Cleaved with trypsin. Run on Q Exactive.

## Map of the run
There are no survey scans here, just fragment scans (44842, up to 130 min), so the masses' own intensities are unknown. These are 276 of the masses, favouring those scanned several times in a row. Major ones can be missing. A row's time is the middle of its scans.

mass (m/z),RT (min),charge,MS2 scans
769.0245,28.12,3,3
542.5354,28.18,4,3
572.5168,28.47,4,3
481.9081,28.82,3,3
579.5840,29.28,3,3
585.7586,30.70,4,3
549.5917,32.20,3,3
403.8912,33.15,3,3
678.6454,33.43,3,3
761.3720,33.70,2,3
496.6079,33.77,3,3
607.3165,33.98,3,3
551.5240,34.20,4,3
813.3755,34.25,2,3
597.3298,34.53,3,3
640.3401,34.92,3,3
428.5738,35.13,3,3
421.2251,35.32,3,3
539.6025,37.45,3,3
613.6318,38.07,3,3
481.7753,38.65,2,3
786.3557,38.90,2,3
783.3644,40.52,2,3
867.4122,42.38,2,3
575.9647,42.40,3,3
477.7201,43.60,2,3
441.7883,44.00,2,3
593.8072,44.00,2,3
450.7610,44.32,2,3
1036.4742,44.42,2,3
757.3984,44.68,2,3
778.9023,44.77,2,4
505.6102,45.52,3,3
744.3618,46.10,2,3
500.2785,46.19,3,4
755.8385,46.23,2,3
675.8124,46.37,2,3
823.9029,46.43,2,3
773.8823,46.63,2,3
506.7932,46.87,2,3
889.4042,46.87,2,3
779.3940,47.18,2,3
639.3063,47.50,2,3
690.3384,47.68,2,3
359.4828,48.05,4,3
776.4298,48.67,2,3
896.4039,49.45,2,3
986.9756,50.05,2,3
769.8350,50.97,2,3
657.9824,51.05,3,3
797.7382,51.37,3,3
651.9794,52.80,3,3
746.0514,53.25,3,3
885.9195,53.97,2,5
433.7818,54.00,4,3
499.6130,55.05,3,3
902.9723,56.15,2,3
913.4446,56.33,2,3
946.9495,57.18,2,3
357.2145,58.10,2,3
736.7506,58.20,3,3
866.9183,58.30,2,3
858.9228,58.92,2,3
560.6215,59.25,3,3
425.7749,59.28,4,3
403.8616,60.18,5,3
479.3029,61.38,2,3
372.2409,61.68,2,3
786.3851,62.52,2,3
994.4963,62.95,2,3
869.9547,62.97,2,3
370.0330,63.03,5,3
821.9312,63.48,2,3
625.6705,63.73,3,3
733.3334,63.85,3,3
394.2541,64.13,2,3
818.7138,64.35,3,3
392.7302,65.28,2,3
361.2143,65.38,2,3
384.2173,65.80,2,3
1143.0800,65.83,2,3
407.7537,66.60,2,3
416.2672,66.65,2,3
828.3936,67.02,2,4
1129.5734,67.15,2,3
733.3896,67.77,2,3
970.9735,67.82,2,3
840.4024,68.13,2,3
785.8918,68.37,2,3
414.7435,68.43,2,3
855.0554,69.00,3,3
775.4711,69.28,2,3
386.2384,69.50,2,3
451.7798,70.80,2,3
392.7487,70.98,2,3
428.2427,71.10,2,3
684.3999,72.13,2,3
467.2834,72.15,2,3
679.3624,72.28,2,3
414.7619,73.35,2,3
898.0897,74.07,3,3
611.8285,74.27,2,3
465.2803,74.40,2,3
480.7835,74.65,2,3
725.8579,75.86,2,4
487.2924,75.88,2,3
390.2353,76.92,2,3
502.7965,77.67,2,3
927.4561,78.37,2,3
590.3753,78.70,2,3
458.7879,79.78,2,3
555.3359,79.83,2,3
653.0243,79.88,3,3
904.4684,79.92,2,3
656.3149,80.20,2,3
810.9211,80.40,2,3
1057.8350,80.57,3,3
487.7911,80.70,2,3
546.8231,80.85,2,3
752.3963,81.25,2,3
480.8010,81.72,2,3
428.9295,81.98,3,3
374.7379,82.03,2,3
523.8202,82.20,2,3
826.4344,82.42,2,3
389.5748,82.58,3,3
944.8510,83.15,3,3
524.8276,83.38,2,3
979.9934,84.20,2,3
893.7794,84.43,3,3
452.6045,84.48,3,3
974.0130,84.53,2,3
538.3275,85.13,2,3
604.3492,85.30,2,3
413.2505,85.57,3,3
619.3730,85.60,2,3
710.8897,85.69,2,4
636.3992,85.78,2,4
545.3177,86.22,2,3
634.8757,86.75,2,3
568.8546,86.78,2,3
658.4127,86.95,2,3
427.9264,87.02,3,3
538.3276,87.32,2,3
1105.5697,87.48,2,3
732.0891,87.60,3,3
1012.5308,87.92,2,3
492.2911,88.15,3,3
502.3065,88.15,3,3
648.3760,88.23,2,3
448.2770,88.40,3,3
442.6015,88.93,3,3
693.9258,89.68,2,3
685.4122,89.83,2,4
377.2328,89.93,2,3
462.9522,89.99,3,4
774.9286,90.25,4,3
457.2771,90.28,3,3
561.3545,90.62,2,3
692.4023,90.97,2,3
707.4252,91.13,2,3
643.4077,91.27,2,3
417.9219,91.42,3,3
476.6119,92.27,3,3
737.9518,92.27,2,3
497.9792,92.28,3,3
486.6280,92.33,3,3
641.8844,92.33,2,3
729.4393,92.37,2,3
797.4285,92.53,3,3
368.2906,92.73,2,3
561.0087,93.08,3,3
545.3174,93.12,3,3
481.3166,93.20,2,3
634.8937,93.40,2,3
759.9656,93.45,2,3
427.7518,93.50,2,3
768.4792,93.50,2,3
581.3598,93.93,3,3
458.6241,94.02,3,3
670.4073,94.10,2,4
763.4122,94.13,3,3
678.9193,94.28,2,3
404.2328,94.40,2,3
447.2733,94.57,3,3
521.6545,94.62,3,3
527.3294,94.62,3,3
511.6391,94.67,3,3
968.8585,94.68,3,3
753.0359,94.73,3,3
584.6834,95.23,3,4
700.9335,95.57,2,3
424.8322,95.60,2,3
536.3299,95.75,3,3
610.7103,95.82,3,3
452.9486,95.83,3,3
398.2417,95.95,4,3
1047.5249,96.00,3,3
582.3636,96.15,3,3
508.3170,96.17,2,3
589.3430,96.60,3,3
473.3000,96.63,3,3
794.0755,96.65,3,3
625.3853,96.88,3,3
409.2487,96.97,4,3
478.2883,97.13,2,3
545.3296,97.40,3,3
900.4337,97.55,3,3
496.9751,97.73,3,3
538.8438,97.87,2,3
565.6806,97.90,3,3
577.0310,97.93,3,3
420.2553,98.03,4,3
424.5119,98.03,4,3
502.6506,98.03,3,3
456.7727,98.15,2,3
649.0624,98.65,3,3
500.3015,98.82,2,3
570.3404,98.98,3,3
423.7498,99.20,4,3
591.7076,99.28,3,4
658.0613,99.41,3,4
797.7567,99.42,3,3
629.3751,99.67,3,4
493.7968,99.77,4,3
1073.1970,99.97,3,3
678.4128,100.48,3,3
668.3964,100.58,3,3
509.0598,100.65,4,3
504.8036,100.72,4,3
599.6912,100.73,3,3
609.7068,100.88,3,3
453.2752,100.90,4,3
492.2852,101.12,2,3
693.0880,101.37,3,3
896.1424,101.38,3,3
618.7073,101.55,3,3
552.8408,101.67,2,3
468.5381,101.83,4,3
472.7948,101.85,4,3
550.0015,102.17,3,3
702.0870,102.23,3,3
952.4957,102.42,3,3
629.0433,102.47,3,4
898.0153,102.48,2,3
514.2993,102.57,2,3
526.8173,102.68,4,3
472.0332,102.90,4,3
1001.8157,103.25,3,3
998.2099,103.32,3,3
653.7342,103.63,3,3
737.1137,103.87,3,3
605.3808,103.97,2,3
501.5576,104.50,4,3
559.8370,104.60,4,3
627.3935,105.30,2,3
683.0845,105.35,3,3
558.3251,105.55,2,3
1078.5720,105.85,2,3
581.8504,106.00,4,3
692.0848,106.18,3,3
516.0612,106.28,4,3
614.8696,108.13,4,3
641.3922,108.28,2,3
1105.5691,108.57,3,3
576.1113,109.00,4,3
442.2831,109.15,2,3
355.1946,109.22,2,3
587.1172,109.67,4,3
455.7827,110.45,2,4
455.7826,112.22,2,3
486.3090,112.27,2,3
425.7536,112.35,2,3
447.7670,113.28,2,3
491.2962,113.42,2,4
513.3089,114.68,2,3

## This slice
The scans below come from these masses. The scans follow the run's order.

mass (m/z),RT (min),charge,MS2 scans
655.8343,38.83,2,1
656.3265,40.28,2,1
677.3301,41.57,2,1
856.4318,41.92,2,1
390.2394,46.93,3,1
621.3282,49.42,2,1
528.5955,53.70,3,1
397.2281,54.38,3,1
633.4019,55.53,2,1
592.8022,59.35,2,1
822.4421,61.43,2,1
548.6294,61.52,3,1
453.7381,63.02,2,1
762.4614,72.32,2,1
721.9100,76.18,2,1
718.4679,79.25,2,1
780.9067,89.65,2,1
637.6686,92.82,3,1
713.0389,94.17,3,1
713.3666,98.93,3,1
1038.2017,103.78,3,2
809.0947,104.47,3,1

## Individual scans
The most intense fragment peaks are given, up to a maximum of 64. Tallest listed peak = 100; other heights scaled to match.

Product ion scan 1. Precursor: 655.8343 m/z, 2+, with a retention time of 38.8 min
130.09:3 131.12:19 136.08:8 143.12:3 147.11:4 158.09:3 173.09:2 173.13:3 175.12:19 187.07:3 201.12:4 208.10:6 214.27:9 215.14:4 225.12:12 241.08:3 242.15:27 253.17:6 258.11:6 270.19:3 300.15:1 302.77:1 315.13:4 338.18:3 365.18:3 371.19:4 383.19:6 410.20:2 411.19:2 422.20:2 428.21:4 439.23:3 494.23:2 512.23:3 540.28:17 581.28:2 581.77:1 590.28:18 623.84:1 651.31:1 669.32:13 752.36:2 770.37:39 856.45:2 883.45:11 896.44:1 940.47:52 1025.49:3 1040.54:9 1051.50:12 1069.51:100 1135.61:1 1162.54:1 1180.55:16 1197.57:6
Candidates:
  IQEGLTETTYR: 0.99
Marked peaks: 136.08 [imm(Y)], 158.09 [y1-NH3], 175.12 [y1], 187.07 [EG internal], 215.14 [LT internal], 225.12 [b2-NH3], 242.15 [b2], 258.11 [QE internal], 300.15 [EGL internal], 315.13 [QEG internal], 338.18 [y2], 371.19 [b3], 410.20 [b4-H2O], 411.19 [b4-NH3], 422.20 [y3-NH3], 428.21 [b4], 439.23 [y3], 540.28 [y4], 590.28 [y10-H2O(2+)], 651.31 [y5-H2O], 669.32 [y5], 752.36 [y6-H2O], 770.37 [y6], 883.45 [y7], 940.47 [y8], 1051.50 [y9-H2O], 1069.51 [y9], 1180.55 [y10-NH3], 1197.57 [y10]

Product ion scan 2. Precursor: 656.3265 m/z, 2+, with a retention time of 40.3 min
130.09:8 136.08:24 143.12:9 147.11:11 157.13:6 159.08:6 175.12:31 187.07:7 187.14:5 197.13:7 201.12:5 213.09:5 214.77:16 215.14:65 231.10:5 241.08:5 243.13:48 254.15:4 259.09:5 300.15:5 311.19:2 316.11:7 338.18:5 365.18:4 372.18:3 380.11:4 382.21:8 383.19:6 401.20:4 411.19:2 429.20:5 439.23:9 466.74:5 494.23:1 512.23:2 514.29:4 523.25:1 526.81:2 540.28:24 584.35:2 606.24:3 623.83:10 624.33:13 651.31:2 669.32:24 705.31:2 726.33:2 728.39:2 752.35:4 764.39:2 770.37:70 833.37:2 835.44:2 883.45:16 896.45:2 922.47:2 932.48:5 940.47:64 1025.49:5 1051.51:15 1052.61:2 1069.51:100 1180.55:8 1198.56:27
Compared with scan 1, the neutral mass is about 0.98 Da heavier. Shared peaks include scan 1's y2, y3, y4, y5, y6, y7, y8 and y9. Shifted by that mass: that scan's b2 to 243.13, b3 to 372.18, b4 to 429.20, y10 to 1198.56.
Candidates:
  IQ[+0.9840]EGLTETTYR: 0.99
Marked peaks: 136.08 [imm(Y)], 159.08 [EG-CO internal], 175.12 [y1], 187.07 [EG internal], 213.09 [TE-H2O internal], 215.14 [a2], 231.10 [TE internal], 241.08 [Q[+0.9840]E-H2O internal], 243.13 [b2], 259.09 [Q[+0.9840]E internal], 300.15 [EGL internal], 316.11 [Q[+0.9840]EG internal], 338.18 [y2], 372.18 [b3], 401.20 [a4], 411.19 [b4-H2O], 429.20 [b4], 439.23 [y3], 523.25 [y4-NH3], 540.28 [y4], 651.31 [y5-H2O], 669.32 [y5], 752.35 [y6-H2O], 770.37 [y6], 883.45 [y7], 922.47 [y8-H2O], 940.47 [y8], 1051.51 [y9-H2O], 1069.51 [y9], 1180.55 [y10-H2O], 1198.56 [y10]

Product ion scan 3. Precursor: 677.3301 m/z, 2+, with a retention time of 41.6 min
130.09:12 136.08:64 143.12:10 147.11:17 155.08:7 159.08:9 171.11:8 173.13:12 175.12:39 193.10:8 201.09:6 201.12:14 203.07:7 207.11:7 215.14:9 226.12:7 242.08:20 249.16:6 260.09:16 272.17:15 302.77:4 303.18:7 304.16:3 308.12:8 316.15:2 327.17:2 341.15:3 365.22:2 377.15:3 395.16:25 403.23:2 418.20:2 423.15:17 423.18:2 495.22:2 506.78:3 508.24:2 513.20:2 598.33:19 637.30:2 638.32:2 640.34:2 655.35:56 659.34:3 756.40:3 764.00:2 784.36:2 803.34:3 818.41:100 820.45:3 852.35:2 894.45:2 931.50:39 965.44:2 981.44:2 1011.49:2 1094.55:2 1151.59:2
Candidates:
  DSGYIYGPTQPR: 0.99
Marked peaks: 136.08 [imm(Y)], 155.08 [GP internal], 175.12 [y1], 203.07 [b2], 226.12 [QP internal], 242.08 [b3-H2O], 260.09 [b3], 272.17 [y2], 308.12 [SGY internal], 327.17 [PTQ internal], 395.16 [a4], 423.15 [b4], 598.33 [y5], 638.32 [y6-NH3], 655.35 [y6], 818.41 [y7], 931.50 [y8], 1094.55 [y9], 1151.59 [y10]

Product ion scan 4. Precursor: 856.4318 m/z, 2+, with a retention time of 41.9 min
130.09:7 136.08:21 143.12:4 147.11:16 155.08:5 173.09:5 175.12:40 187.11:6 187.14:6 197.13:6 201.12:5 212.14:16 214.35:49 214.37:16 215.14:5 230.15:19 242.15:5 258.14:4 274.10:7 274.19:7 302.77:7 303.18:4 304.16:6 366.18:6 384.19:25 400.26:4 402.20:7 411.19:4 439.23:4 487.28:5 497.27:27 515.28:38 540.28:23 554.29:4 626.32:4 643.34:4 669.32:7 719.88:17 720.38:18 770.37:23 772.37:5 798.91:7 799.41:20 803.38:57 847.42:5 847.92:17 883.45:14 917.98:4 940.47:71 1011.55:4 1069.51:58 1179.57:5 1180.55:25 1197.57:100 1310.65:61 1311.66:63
Against scan 1, the neutral mass is about 401.19 Da heavier. The peaks in common include scan 1's y3, y4, y5, y6, y7, y8, y9 and y10. Moved by the same mass: that scan's b2 to 643.34 (b6 here).
Candidates:
  DGTKIQEGLTETTYR: 0.99
Marked peaks: 136.08 [imm(Y)], 175.12 [y1], 187.14 [LT-CO internal], 197.13 [LT-H2O internal], 212.14 [TK-H2O internal], 215.14 [LT internal], 230.15 [TK internal], 242.15 [IQ internal], 274.10 [b3], 384.19 [b4-H2O], 400.26 [GTKI internal], 402.20 [b4], 439.23 [y3], 487.28 [a5], 497.27 [b5-H2O], 515.28 [b5], 540.28 [y4], 626.32 [b6-NH3], 643.34 [b6], 669.32 [y5], 719.88 [y12(2+)], 720.38 [y12(2+) 13C], 770.37 [y6], 798.91 [y14(2+)], 847.42 [precursor-H2O(2+)], 847.92 [precursor-NH3(2+)], 883.45 [y7], 940.47 [y8], 1069.51 [y9], 1179.57 [y10-H2O], 1180.55 [y10-NH3], 1197.57 [y10], 1310.65 [y11], 1311.66 [y11 13C]

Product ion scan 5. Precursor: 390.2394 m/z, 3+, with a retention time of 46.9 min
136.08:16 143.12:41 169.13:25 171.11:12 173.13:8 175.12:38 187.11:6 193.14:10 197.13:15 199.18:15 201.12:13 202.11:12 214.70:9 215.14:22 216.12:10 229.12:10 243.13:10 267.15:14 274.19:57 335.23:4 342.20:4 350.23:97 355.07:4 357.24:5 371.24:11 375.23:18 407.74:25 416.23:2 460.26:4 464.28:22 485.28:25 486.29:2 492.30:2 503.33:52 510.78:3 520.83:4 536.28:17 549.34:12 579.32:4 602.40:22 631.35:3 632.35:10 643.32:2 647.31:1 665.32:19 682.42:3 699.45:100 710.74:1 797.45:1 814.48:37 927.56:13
Candidates:
  AGIIDPVKVTR: 0.99
Marked peaks: 143.12 [GI-CO internal], 169.13 [PV-CO internal], 171.11 [GI internal], 173.13 [VT-CO internal], 175.12 [y1], 197.13 [PV internal], 201.12 [VT internal], 229.12 [ID internal], 342.20 [IID internal], 350.23 [y6(2+)], 375.23 [y3], 407.74 [y7(2+)], 464.28 [y8(2+)], 503.33 [y4], 520.83 [y9(2+)], 549.34 [y10(2+)], 602.40 [y5], 682.42 [y6-NH3], 699.45 [y6], 797.45 [y7-NH3], 814.48 [y7], 927.56 [y8]

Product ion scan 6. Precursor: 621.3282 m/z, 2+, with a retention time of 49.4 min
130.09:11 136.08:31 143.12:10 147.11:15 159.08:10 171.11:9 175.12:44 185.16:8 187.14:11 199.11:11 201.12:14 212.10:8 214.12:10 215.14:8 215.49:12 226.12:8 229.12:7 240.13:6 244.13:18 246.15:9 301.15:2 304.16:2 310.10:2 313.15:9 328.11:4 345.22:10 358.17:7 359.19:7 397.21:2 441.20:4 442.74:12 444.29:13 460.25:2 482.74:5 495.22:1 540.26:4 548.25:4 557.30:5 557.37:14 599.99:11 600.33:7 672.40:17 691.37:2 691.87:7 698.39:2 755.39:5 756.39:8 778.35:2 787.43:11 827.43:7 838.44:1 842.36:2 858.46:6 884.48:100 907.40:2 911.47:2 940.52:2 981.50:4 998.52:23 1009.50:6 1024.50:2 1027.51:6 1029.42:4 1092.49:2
Candidates:
  SGVNPDDIVVAR: 0.99
Marked peaks: 143.12 [VA-CO internal], 171.11 [VA internal], 175.12 [y1], 201.12 [DI-CO internal], 212.10 [NP internal], 214.12 [VN internal], 226.12 [b3-H2O], 229.12 [DI internal], 244.13 [b3], 246.15 [y2], 328.11 [PDD internal], 345.22 [y3], 358.17 [b4], 441.20 [PDDI internal], 442.74 [y8(2+)], 444.29 [y4], 540.26 [PDDIV internal], 557.37 [y5], 672.40 [y6], 787.43 [y7], 884.48 [y8], 981.50 [y9-NH3], 998.52 [y9]

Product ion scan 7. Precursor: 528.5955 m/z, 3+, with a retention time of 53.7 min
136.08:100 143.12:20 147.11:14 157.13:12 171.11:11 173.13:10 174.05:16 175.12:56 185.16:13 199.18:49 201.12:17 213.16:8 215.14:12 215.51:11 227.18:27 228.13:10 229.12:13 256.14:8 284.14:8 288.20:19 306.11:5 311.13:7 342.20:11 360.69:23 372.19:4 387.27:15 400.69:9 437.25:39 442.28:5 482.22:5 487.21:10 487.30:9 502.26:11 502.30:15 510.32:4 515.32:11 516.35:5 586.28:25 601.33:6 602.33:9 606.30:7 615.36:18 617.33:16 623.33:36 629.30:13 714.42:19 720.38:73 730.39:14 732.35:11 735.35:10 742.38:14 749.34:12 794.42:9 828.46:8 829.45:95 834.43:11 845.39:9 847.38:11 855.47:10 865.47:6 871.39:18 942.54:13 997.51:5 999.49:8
Candidates:
  NKEDVYNPWYVR isolated at M+1: 0.99
Marked peaks: 136.08 [imm(Y)], 175.12 [y1], 360.69 [y5(2+)], 372.19 [b3], 437.25 [y3], 487.21 [b4], 586.28 [b5], 606.30 [y9(2+)], 623.33 [y4], 720.38 [y5], 749.34 [b6], 834.43 [y6]

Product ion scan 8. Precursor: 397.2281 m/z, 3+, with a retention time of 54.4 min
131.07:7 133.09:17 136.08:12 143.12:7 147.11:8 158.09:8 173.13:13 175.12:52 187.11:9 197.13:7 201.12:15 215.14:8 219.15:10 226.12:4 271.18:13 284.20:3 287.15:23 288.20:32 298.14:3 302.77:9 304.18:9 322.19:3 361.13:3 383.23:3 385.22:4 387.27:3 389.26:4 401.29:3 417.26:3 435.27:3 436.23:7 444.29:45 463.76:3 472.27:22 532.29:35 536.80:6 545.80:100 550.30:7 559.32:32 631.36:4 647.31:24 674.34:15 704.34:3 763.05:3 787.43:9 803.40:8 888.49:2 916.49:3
Candidates:
  VFRIDDGVLR: 0.99
Marked peaks: 158.09 [y1-NH3], 175.12 [y1], 219.15 [a2], 271.18 [y2-NH3], 288.20 [y2], 304.18 [FR internal], 385.22 [RID internal], 387.27 [y3], 417.26 [FRI internal], 444.29 [y4], 463.76 [y8-NH3(2+)], 472.27 [y8(2+)], 532.29 [FRID internal], 536.80 [y9-H2O(2+)], 545.80 [y9(2+)], 559.32 [y5], 631.36 [b5], 674.34 [y6], 787.43 [y7], 803.40 [b7]

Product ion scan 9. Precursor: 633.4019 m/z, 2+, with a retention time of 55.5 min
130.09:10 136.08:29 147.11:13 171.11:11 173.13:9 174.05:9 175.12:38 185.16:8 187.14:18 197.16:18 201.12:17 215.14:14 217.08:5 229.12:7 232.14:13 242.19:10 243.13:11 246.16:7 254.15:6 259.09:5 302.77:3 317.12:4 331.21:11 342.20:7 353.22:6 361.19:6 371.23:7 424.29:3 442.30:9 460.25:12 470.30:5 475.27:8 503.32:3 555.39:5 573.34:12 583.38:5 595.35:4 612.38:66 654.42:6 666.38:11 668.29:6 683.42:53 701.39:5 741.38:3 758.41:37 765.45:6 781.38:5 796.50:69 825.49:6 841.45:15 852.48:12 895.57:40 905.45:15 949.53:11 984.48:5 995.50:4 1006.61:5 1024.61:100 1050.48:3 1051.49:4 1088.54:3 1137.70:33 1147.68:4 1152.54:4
Candidates:
  KIEVLAPGVIAR: 0.99
Marked peaks: 175.12 [y1], 201.12 [EV-CO internal], 215.14 [IE-CO internal], 229.12 [EV internal], 242.19 [b2], 243.13 [IE internal], 246.16 [y2], 254.15 [PGV internal], 342.20 [IEV internal], 353.22 [b3-H2O], 371.23 [b3], 442.30 [a4], 470.30 [b4], 555.39 [a5], 583.38 [b5], 595.35 [y6-NH3], 612.38 [y6], 654.42 [b6], 683.42 [y7], 796.50 [y8], 895.57 [y9], 1006.61 [y10-H2O], 1024.61 [y10], 1137.70 [y11]

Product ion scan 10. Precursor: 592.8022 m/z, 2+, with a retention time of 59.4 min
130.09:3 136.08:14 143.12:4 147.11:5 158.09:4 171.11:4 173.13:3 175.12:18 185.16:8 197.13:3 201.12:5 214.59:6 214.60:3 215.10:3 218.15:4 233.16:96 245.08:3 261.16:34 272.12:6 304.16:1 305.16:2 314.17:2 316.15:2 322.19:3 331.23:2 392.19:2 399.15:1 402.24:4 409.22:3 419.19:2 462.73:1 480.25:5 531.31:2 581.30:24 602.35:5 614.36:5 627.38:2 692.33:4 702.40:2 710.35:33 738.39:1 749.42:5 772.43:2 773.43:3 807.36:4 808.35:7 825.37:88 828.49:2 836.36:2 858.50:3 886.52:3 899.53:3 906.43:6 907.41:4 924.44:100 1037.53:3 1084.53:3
Candidates:
  FIVN[+0.9840]ETASFR: 0.99
Marked peaks: 158.09 [y1-NH3], 175.12 [y1], 215.10 [VN[+0.9840] internal], 233.16 [a2], 245.08 [N[+0.9840]E internal], 261.16 [b2], 305.16 [y2-NH3], 322.19 [y2], 392.19 [y3-NH3], 409.22 [y3], 462.73 [y8(2+)], 480.25 [y4], 581.30 [y5], 692.33 [y6-H2O], 710.35 [y6], 807.36 [y7-H2O], 808.35 [y7-NH3], 825.37 [y7], 906.43 [y8-H2O], 907.41 [y8-NH3], 924.44 [y8], 1037.53 [y9]

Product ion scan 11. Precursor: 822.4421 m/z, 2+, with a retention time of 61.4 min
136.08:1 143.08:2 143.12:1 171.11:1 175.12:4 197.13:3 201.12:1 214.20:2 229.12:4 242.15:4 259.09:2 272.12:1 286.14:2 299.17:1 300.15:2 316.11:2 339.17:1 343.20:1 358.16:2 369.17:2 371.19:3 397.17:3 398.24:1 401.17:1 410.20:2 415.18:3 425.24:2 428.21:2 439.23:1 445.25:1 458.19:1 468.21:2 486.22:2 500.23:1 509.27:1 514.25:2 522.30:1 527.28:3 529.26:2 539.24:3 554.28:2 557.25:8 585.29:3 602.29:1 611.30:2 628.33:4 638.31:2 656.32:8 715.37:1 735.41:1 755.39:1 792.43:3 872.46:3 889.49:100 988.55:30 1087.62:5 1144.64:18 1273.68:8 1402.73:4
Candidates:
  AAVEEGVVPGGGVAYLR: 0.99
Marked peaks: 136.08 [imm(Y)], 143.08 [b2], 143.12 [AV-CO internal], 171.11 [AV internal], 175.12 [y1], 197.13 [VP internal], 201.12 [VE-CO internal], 229.12 [VE internal], 242.15 [b3], 259.09 [EE internal], 286.14 [EGV internal], 300.15 [AVE internal], 316.11 [EEG internal], 343.20 [a4], 358.16 [VEE internal], 371.19 [b4], 415.18 [VEEG internal], 439.23 [PGGGVA internal], 445.25 [y9(2+)], 500.23 [b5], 522.30 [y4], 529.26 [a6], 539.24 [b6-H2O], 557.25 [b6], 628.33 [a7], 638.31 [b7-H2O], 656.32 [b7], 735.41 [y7], 755.39 [b8], 792.43 [y8], 872.46 [y9-NH3], 889.49 [y9], 988.55 [y10], 1087.62 [y11], 1144.64 [y12], 1273.68 [y13], 1402.73 [y14]

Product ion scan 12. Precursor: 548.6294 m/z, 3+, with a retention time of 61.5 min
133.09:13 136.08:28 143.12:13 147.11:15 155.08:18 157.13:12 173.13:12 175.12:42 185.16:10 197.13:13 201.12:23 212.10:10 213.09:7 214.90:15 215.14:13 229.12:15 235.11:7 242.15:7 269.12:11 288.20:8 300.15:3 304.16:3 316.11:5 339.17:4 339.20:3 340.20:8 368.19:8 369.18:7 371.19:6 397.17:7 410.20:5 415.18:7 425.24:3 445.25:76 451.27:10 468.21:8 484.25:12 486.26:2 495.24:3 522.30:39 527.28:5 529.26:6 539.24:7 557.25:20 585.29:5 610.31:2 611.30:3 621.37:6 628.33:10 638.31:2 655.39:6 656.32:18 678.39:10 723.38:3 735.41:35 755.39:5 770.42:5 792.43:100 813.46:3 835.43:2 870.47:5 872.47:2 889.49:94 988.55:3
The same neutral mass as scan 11, at another charge and at about the same time. Shared peaks include scan 11's b8, y1, y4, y7, y8, y9, y9(2+) and y10.
Candidates:
  AAVEEGVVPGGGVAYLR: 0.99
Marked peaks: 136.08 [imm(Y)], 155.08 [PG internal], 175.12 [y1], 197.13 [VP internal], 201.12 [VE-CO internal], 212.10 [PGG internal], 229.12 [VE internal], 235.11 [AY internal], 242.15 [b3], 269.12 [PGGG internal], 288.20 [y2], 300.15 [AVE internal], 316.11 [EEG internal], 368.19 [PGGGV internal], 371.19 [b4], 415.18 [VEEG internal], 445.25 [y9(2+)], 451.27 [y3], 522.30 [y4], 529.26 [a6], 539.24 [b6-H2O], 557.25 [b6], 621.37 [y5], 628.33 [a7], 638.31 [b7-H2O], 656.32 [b7], 678.39 [y6], 735.41 [y7], 755.39 [b8], 792.43 [y8], 872.47 [y9-NH3], 889.49 [y9], 988.55 [y10]

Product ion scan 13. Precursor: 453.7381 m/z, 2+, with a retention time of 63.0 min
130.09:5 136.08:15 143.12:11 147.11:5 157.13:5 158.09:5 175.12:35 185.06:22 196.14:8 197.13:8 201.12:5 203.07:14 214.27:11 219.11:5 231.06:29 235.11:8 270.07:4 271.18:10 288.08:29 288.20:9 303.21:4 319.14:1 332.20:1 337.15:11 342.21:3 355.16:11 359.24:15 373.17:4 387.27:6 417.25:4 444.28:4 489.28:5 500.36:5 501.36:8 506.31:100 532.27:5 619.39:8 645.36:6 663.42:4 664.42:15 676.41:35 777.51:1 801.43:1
Candidates:
  DDGIFALR: 0.95
Marked peaks: 158.09 [y1-NH3], 175.12 [y1], 203.07 [a2], 219.11 [FA internal], 231.06 [b2], 270.07 [b3-H2O], 271.18 [y2-NH3], 288.08 [b3], 288.20 [y2], 332.20 [IFA internal], 342.21 [y3-NH3], 359.24 [y3], 489.28 [y4-NH3], 506.31 [y4], 619.39 [y5], 676.41 [y6]

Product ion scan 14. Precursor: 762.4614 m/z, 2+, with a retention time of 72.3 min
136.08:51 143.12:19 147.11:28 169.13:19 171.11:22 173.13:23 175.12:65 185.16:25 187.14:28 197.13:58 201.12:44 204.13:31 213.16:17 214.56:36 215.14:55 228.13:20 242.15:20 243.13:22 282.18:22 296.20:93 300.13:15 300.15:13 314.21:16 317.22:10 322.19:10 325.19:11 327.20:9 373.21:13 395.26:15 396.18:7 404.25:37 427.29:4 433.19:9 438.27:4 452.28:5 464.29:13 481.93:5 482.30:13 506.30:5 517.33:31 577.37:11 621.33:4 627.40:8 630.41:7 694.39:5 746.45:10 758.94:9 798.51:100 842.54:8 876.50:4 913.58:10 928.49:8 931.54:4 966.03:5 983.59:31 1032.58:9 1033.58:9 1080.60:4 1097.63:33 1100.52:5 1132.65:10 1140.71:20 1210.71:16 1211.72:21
Candidates:
  LTVLNGQPAIISIGK: 0.99
Marked peaks: 143.12 [IG-CO internal], 147.11 [y1], 171.11 [IG internal], 173.13 [TV-CO internal], 185.16 [VL-CO internal], 187.14 [a2], 197.13 [b2-H2O], 201.12 [TV internal], 204.13 [y2], 213.16 [VL internal], 215.14 [b2], 228.13 [LN internal], 282.18 [PAI internal], 296.20 [b3-H2O], 300.13 [NGQ internal], 314.21 [b3], 317.22 [y3], 327.20 [VLN internal], 395.26 [PAII internal], 404.25 [y4], 427.29 [b4], 482.30 [PAIIS internal], 517.33 [y5], 630.41 [y6], 798.51 [y8], 876.50 [b9-H2O], 983.59 [y10], 1080.60 [y11-NH3], 1097.63 [y11], 1210.71 [y12], 1211.72 [y12 13C]

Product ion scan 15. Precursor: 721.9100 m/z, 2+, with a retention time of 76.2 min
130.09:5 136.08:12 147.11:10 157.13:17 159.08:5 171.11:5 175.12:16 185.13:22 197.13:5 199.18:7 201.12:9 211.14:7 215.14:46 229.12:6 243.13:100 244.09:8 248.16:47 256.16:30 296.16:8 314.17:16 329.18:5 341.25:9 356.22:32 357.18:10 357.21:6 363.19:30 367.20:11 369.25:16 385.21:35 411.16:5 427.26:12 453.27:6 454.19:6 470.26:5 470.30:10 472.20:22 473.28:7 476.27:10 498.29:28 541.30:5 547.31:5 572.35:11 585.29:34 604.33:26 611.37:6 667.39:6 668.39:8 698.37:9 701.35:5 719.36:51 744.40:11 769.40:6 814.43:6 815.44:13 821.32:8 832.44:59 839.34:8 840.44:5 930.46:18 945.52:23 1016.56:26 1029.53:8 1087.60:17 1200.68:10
Candidates:
  LAEALILR[+0.9840]ADTQK: 0.55
  LAEALILRADTQ[+0.9840]K: 0.30
  something unlisted: 0.15
Marked peaks (top candidate): 130.09 [y1-NH3], 147.11 [y1], 157.13 [a2], 185.13 [b2], 296.16 [b3-H2O], 314.17 [b3], 357.21 [a4], 367.20 [b4-H2O], 385.21 [b4], 427.26 [EALI internal], 470.30 [a5], 498.29 [b5], 611.37 [b6]

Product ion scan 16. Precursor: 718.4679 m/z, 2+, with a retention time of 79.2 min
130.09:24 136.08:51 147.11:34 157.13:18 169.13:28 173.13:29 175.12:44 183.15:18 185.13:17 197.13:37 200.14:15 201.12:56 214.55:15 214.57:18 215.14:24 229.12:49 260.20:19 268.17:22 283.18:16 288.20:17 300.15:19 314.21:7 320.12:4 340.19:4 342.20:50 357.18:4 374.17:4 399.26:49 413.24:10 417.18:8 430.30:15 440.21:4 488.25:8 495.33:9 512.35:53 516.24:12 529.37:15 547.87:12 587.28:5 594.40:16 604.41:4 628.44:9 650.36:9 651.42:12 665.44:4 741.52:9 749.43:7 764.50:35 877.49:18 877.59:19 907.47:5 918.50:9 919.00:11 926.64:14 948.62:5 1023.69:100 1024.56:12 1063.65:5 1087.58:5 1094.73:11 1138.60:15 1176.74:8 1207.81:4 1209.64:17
Candidates:
  LDLAPGKLVVGIIK: 0.99
Marked peaks: 130.09 [y1-NH3], 147.11 [y1], 157.13 [LA-CO internal], 185.13 [LA internal], 201.12 [a2], 229.12 [b2], 260.20 [y2], 283.18 [PGK internal], 300.15 [DLA internal], 314.21 [a3], 342.20 [b3], 413.24 [b4], 430.30 [y4], 495.33 [PGKLV internal], 512.35 [y10(2+)], 529.37 [y5], 547.87 [y11(2+)], 594.40 [PGKLVV internal], 604.41 [y12(2+)], 628.44 [y6], 741.52 [y7], 926.64 [y9], 1023.69 [y10], 1063.65 [b11], 1094.73 [y11], 1176.74 [b12], 1207.81 [y12]

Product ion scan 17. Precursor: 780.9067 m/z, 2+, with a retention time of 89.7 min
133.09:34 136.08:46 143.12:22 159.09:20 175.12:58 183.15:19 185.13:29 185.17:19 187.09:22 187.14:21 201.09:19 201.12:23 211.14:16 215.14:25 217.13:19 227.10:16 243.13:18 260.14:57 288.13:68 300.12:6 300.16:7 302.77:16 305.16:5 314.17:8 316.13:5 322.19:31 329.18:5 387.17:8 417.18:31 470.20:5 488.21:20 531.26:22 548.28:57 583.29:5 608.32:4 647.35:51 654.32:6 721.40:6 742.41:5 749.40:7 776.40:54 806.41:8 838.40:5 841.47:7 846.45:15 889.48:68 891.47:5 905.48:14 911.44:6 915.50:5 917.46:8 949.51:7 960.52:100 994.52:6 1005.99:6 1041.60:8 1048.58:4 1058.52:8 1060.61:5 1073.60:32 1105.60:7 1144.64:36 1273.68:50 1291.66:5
Candidates:
  TWEALALEVPEFR: 0.99
Marked peaks: 159.09 [imm(W)], 175.12 [y1], 185.13 [AL internal], 201.09 [EA internal], 215.14 [LE-CO internal], 227.10 [PE internal], 243.13 [LE internal], 260.14 [a2], 288.13 [b2], 305.16 [y2-NH3], 314.17 [EAL internal], 316.13 [WE internal], 322.19 [y2], 387.17 [WEA internal], 417.18 [b3], 470.20 [b4-H2O], 488.21 [b4], 531.26 [y4-NH3], 548.28 [y4], 583.29 [b5-H2O], 647.35 [y5], 654.32 [b6-H2O], 776.40 [y6], 889.48 [y7], 960.52 [y8], 1073.60 [y9], 1144.64 [y10], 1273.68 [y11]

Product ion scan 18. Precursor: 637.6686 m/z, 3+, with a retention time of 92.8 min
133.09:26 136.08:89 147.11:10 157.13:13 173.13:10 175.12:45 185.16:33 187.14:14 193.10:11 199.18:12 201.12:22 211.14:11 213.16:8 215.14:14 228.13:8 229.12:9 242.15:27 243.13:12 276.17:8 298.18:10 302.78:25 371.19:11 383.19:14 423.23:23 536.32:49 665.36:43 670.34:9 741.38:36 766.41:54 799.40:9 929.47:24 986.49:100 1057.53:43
Candidates:
  IQEGIEALAGYTEIFTR: 0.99
Marked peaks: 136.08 [imm(Y)], 175.12 [y1], 215.14 [IE-CO internal], 242.15 [b2], 243.13 [IE internal], 276.17 [y2], 371.19 [b3], 423.23 [y3], 536.32 [y4], 665.36 [y5], 670.34 [b6], 741.38 [b7], 766.41 [y6], 929.47 [y7], 986.49 [y8], 1057.53 [y9]

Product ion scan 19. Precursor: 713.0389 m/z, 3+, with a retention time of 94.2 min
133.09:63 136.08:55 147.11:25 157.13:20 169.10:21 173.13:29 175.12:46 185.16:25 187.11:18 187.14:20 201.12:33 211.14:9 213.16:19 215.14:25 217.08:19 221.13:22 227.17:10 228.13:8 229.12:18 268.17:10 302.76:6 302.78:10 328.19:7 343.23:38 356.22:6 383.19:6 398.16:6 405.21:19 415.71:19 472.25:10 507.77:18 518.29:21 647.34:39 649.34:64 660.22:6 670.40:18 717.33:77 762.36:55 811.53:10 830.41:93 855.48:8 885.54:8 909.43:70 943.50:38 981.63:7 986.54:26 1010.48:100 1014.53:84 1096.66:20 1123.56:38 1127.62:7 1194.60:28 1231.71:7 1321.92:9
Candidates:
  YRPNADILALTFDELTER: 0.99
Marked peaks: 136.08 [imm(Y)], 175.12 [y1], 187.14 [LT-CO internal], 201.12 [DI-CO internal], 215.14 [LT internal], 227.17 [IL internal], 229.12 [DI internal], 398.16 [PNAD internal], 405.21 [y3], 415.71 [b7(2+)], 472.25 [b8(2+)], 507.77 [b9(2+)], 518.29 [y4], 647.34 [y5], 717.33 [b6], 762.36 [y6], 830.41 [b7], 909.43 [y7], 943.50 [b8], 986.54 [a9], 1010.48 [y8], 1014.53 [b9], 1123.56 [y9], 1127.62 [b10], 1194.60 [y10]

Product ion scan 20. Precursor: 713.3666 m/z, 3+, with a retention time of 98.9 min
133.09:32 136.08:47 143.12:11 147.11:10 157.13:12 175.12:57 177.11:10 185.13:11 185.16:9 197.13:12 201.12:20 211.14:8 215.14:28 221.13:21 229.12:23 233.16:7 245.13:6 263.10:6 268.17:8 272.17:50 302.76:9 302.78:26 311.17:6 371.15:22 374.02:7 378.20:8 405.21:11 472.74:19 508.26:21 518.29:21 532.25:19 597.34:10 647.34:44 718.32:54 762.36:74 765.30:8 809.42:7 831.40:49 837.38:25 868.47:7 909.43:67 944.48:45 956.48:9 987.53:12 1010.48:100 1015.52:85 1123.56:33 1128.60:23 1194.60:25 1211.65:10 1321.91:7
Relative to scan 19, this peptide measures about 0.98 Da heavier. Shared peaks include that scan's y3, y4, y5, y6, y7, y8, y9 and y10. Moved by the same mass, divided by the ion's charge: that scan's b6 to 718.32, b7 to 831.40, b8 to 944.48, b8(2+) to 472.74, b9 to 1015.52.
Candidates:
  YRPN[+0.9840]ADILALTFDELTER: 0.95
Marked peaks: 136.08 [imm(Y)], 157.13 [LA-CO internal], 175.12 [y1], 185.13 [LA internal], 197.13 [LT-H2O internal], 201.12 [DI-CO internal], 215.14 [LT internal], 229.12 [DI internal], 263.10 [FD internal], 405.21 [y3], 472.74 [b8(2+)], 508.26 [b9(2+)], 518.29 [y4], 532.25 [b4], 647.34 [y5], 718.32 [b6], 762.36 [y6], 831.40 [b7], 909.43 [y7], 944.48 [b8], 987.53 [a9], 1010.48 [y8], 1015.52 [b9], 1123.56 [y9], 1128.60 [b10], 1194.60 [y10], 1211.65 [b11-H2O]

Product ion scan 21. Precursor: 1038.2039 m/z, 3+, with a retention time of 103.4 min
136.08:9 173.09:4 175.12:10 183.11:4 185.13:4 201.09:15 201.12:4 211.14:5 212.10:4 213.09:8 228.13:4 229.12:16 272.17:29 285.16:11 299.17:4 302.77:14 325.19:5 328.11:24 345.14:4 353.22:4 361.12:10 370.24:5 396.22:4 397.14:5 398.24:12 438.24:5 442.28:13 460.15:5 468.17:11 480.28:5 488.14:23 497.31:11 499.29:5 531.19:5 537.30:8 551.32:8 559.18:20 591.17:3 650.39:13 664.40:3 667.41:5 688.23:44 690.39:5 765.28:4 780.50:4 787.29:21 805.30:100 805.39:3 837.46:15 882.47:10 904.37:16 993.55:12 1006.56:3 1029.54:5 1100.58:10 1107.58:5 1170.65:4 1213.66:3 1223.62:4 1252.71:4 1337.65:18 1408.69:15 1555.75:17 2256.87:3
Candidates:
  AEVKAPQSAFALQTIFADDNGVFTFGIPR isolated at M+2: 0.90
  AEVKAPQSAFALQ[+0.9840]TIFADDNGVFTFGIPR isolated at M+1: 0.10
Marked peaks (top candidate): 173.09 [a2], 175.12 [y1], 201.09 [b2], 272.17 [y2], 442.28 [y4], 499.29 [b5], 690.39 [y6], 837.46 [y7], 882.47 [b9], 993.55 [y9], 1029.54 [b10], 1100.58 [b11], 1213.66 [b12], 1337.65 [y12], 1408.69 [y13], 1555.75 [y14]

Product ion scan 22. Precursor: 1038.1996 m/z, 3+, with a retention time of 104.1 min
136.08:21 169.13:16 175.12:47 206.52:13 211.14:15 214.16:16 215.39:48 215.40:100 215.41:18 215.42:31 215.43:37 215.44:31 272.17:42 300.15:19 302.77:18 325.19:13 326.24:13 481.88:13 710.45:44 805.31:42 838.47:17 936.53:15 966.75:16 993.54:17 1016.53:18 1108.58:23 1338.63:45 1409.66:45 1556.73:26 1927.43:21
Candidates:
  AEVKAPQSAFALQTIFADDN[+0.9840]GVFTFGIPR isolated at M+1: 0.85
  something unlisted: 0.15
Marked peaks: 175.12 [y1], 272.17 [y2], 300.15 [b3], 936.53 [y8], 993.54 [y9], 1108.58 [y10], 1338.63 [y12], 1409.66 [y13], 1556.73 [y14]

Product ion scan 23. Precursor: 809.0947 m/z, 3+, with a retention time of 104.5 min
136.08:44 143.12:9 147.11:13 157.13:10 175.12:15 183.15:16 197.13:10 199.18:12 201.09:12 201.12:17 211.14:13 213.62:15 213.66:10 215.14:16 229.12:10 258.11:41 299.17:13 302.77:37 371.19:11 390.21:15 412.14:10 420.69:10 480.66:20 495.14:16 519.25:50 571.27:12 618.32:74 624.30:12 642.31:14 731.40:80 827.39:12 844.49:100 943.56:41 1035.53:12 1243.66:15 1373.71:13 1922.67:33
Candidates:
  GAELEAAINALEDGQVLLVENTR: 0.99
Marked peaks: 175.12 [y1], 201.09 [AE internal], 201.12 [VE-CO internal], 229.12 [VE internal], 258.11 [b3], 299.17 [AIN internal], 371.19 [b4], 390.21 [y3], 519.25 [y4], 571.27 [b6], 618.32 [y5], 624.30 [b7-H2O], 642.31 [b7], 731.40 [y6], 844.49 [y7], 943.56 [y8], 1035.53 [b11-H2O], 1243.66 [y11]

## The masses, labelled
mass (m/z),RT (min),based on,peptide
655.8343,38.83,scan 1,IQEGLTETTYR
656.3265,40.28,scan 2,IQ[+0.9840]EGLTETTYR
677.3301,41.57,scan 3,DSGYIYGPTQPR
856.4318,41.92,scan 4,DGTKIQEGLTETTYR
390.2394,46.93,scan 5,AGIIDPVKVTR
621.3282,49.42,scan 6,SGVNPDDIVVAR
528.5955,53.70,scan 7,NKEDVYNPWYVR isolated at M+1
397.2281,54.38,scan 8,VFRIDDGVLR
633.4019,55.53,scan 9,KIEVLAPGVIAR
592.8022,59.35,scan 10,FIVN[+0.9840]ETASFR
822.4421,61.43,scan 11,AAVEEGVVPGGGVAYLR
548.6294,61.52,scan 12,AAVEEGVVPGGGVAYLR
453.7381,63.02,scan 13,DDGIFALR
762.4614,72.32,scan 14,LTVLNGQPAIISIGK
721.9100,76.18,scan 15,LAEALILR[+0.9840]ADTQK (site uncertain)
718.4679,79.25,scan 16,LDLAPGKLVVGIIK
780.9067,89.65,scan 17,TWEALALEVPEFR
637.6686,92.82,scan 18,IQEGIEALAGYTEIFTR
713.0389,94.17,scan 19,YRPNADILALTFDELTER
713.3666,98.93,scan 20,YRPN[+0.9840]ADILALTFDELTER
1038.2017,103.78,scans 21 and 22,AEVKAPQSAFALQTIFADDNGVFTFGIPR isolated at M+2
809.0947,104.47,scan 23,GAELEAAINALEDGQVLLVENTR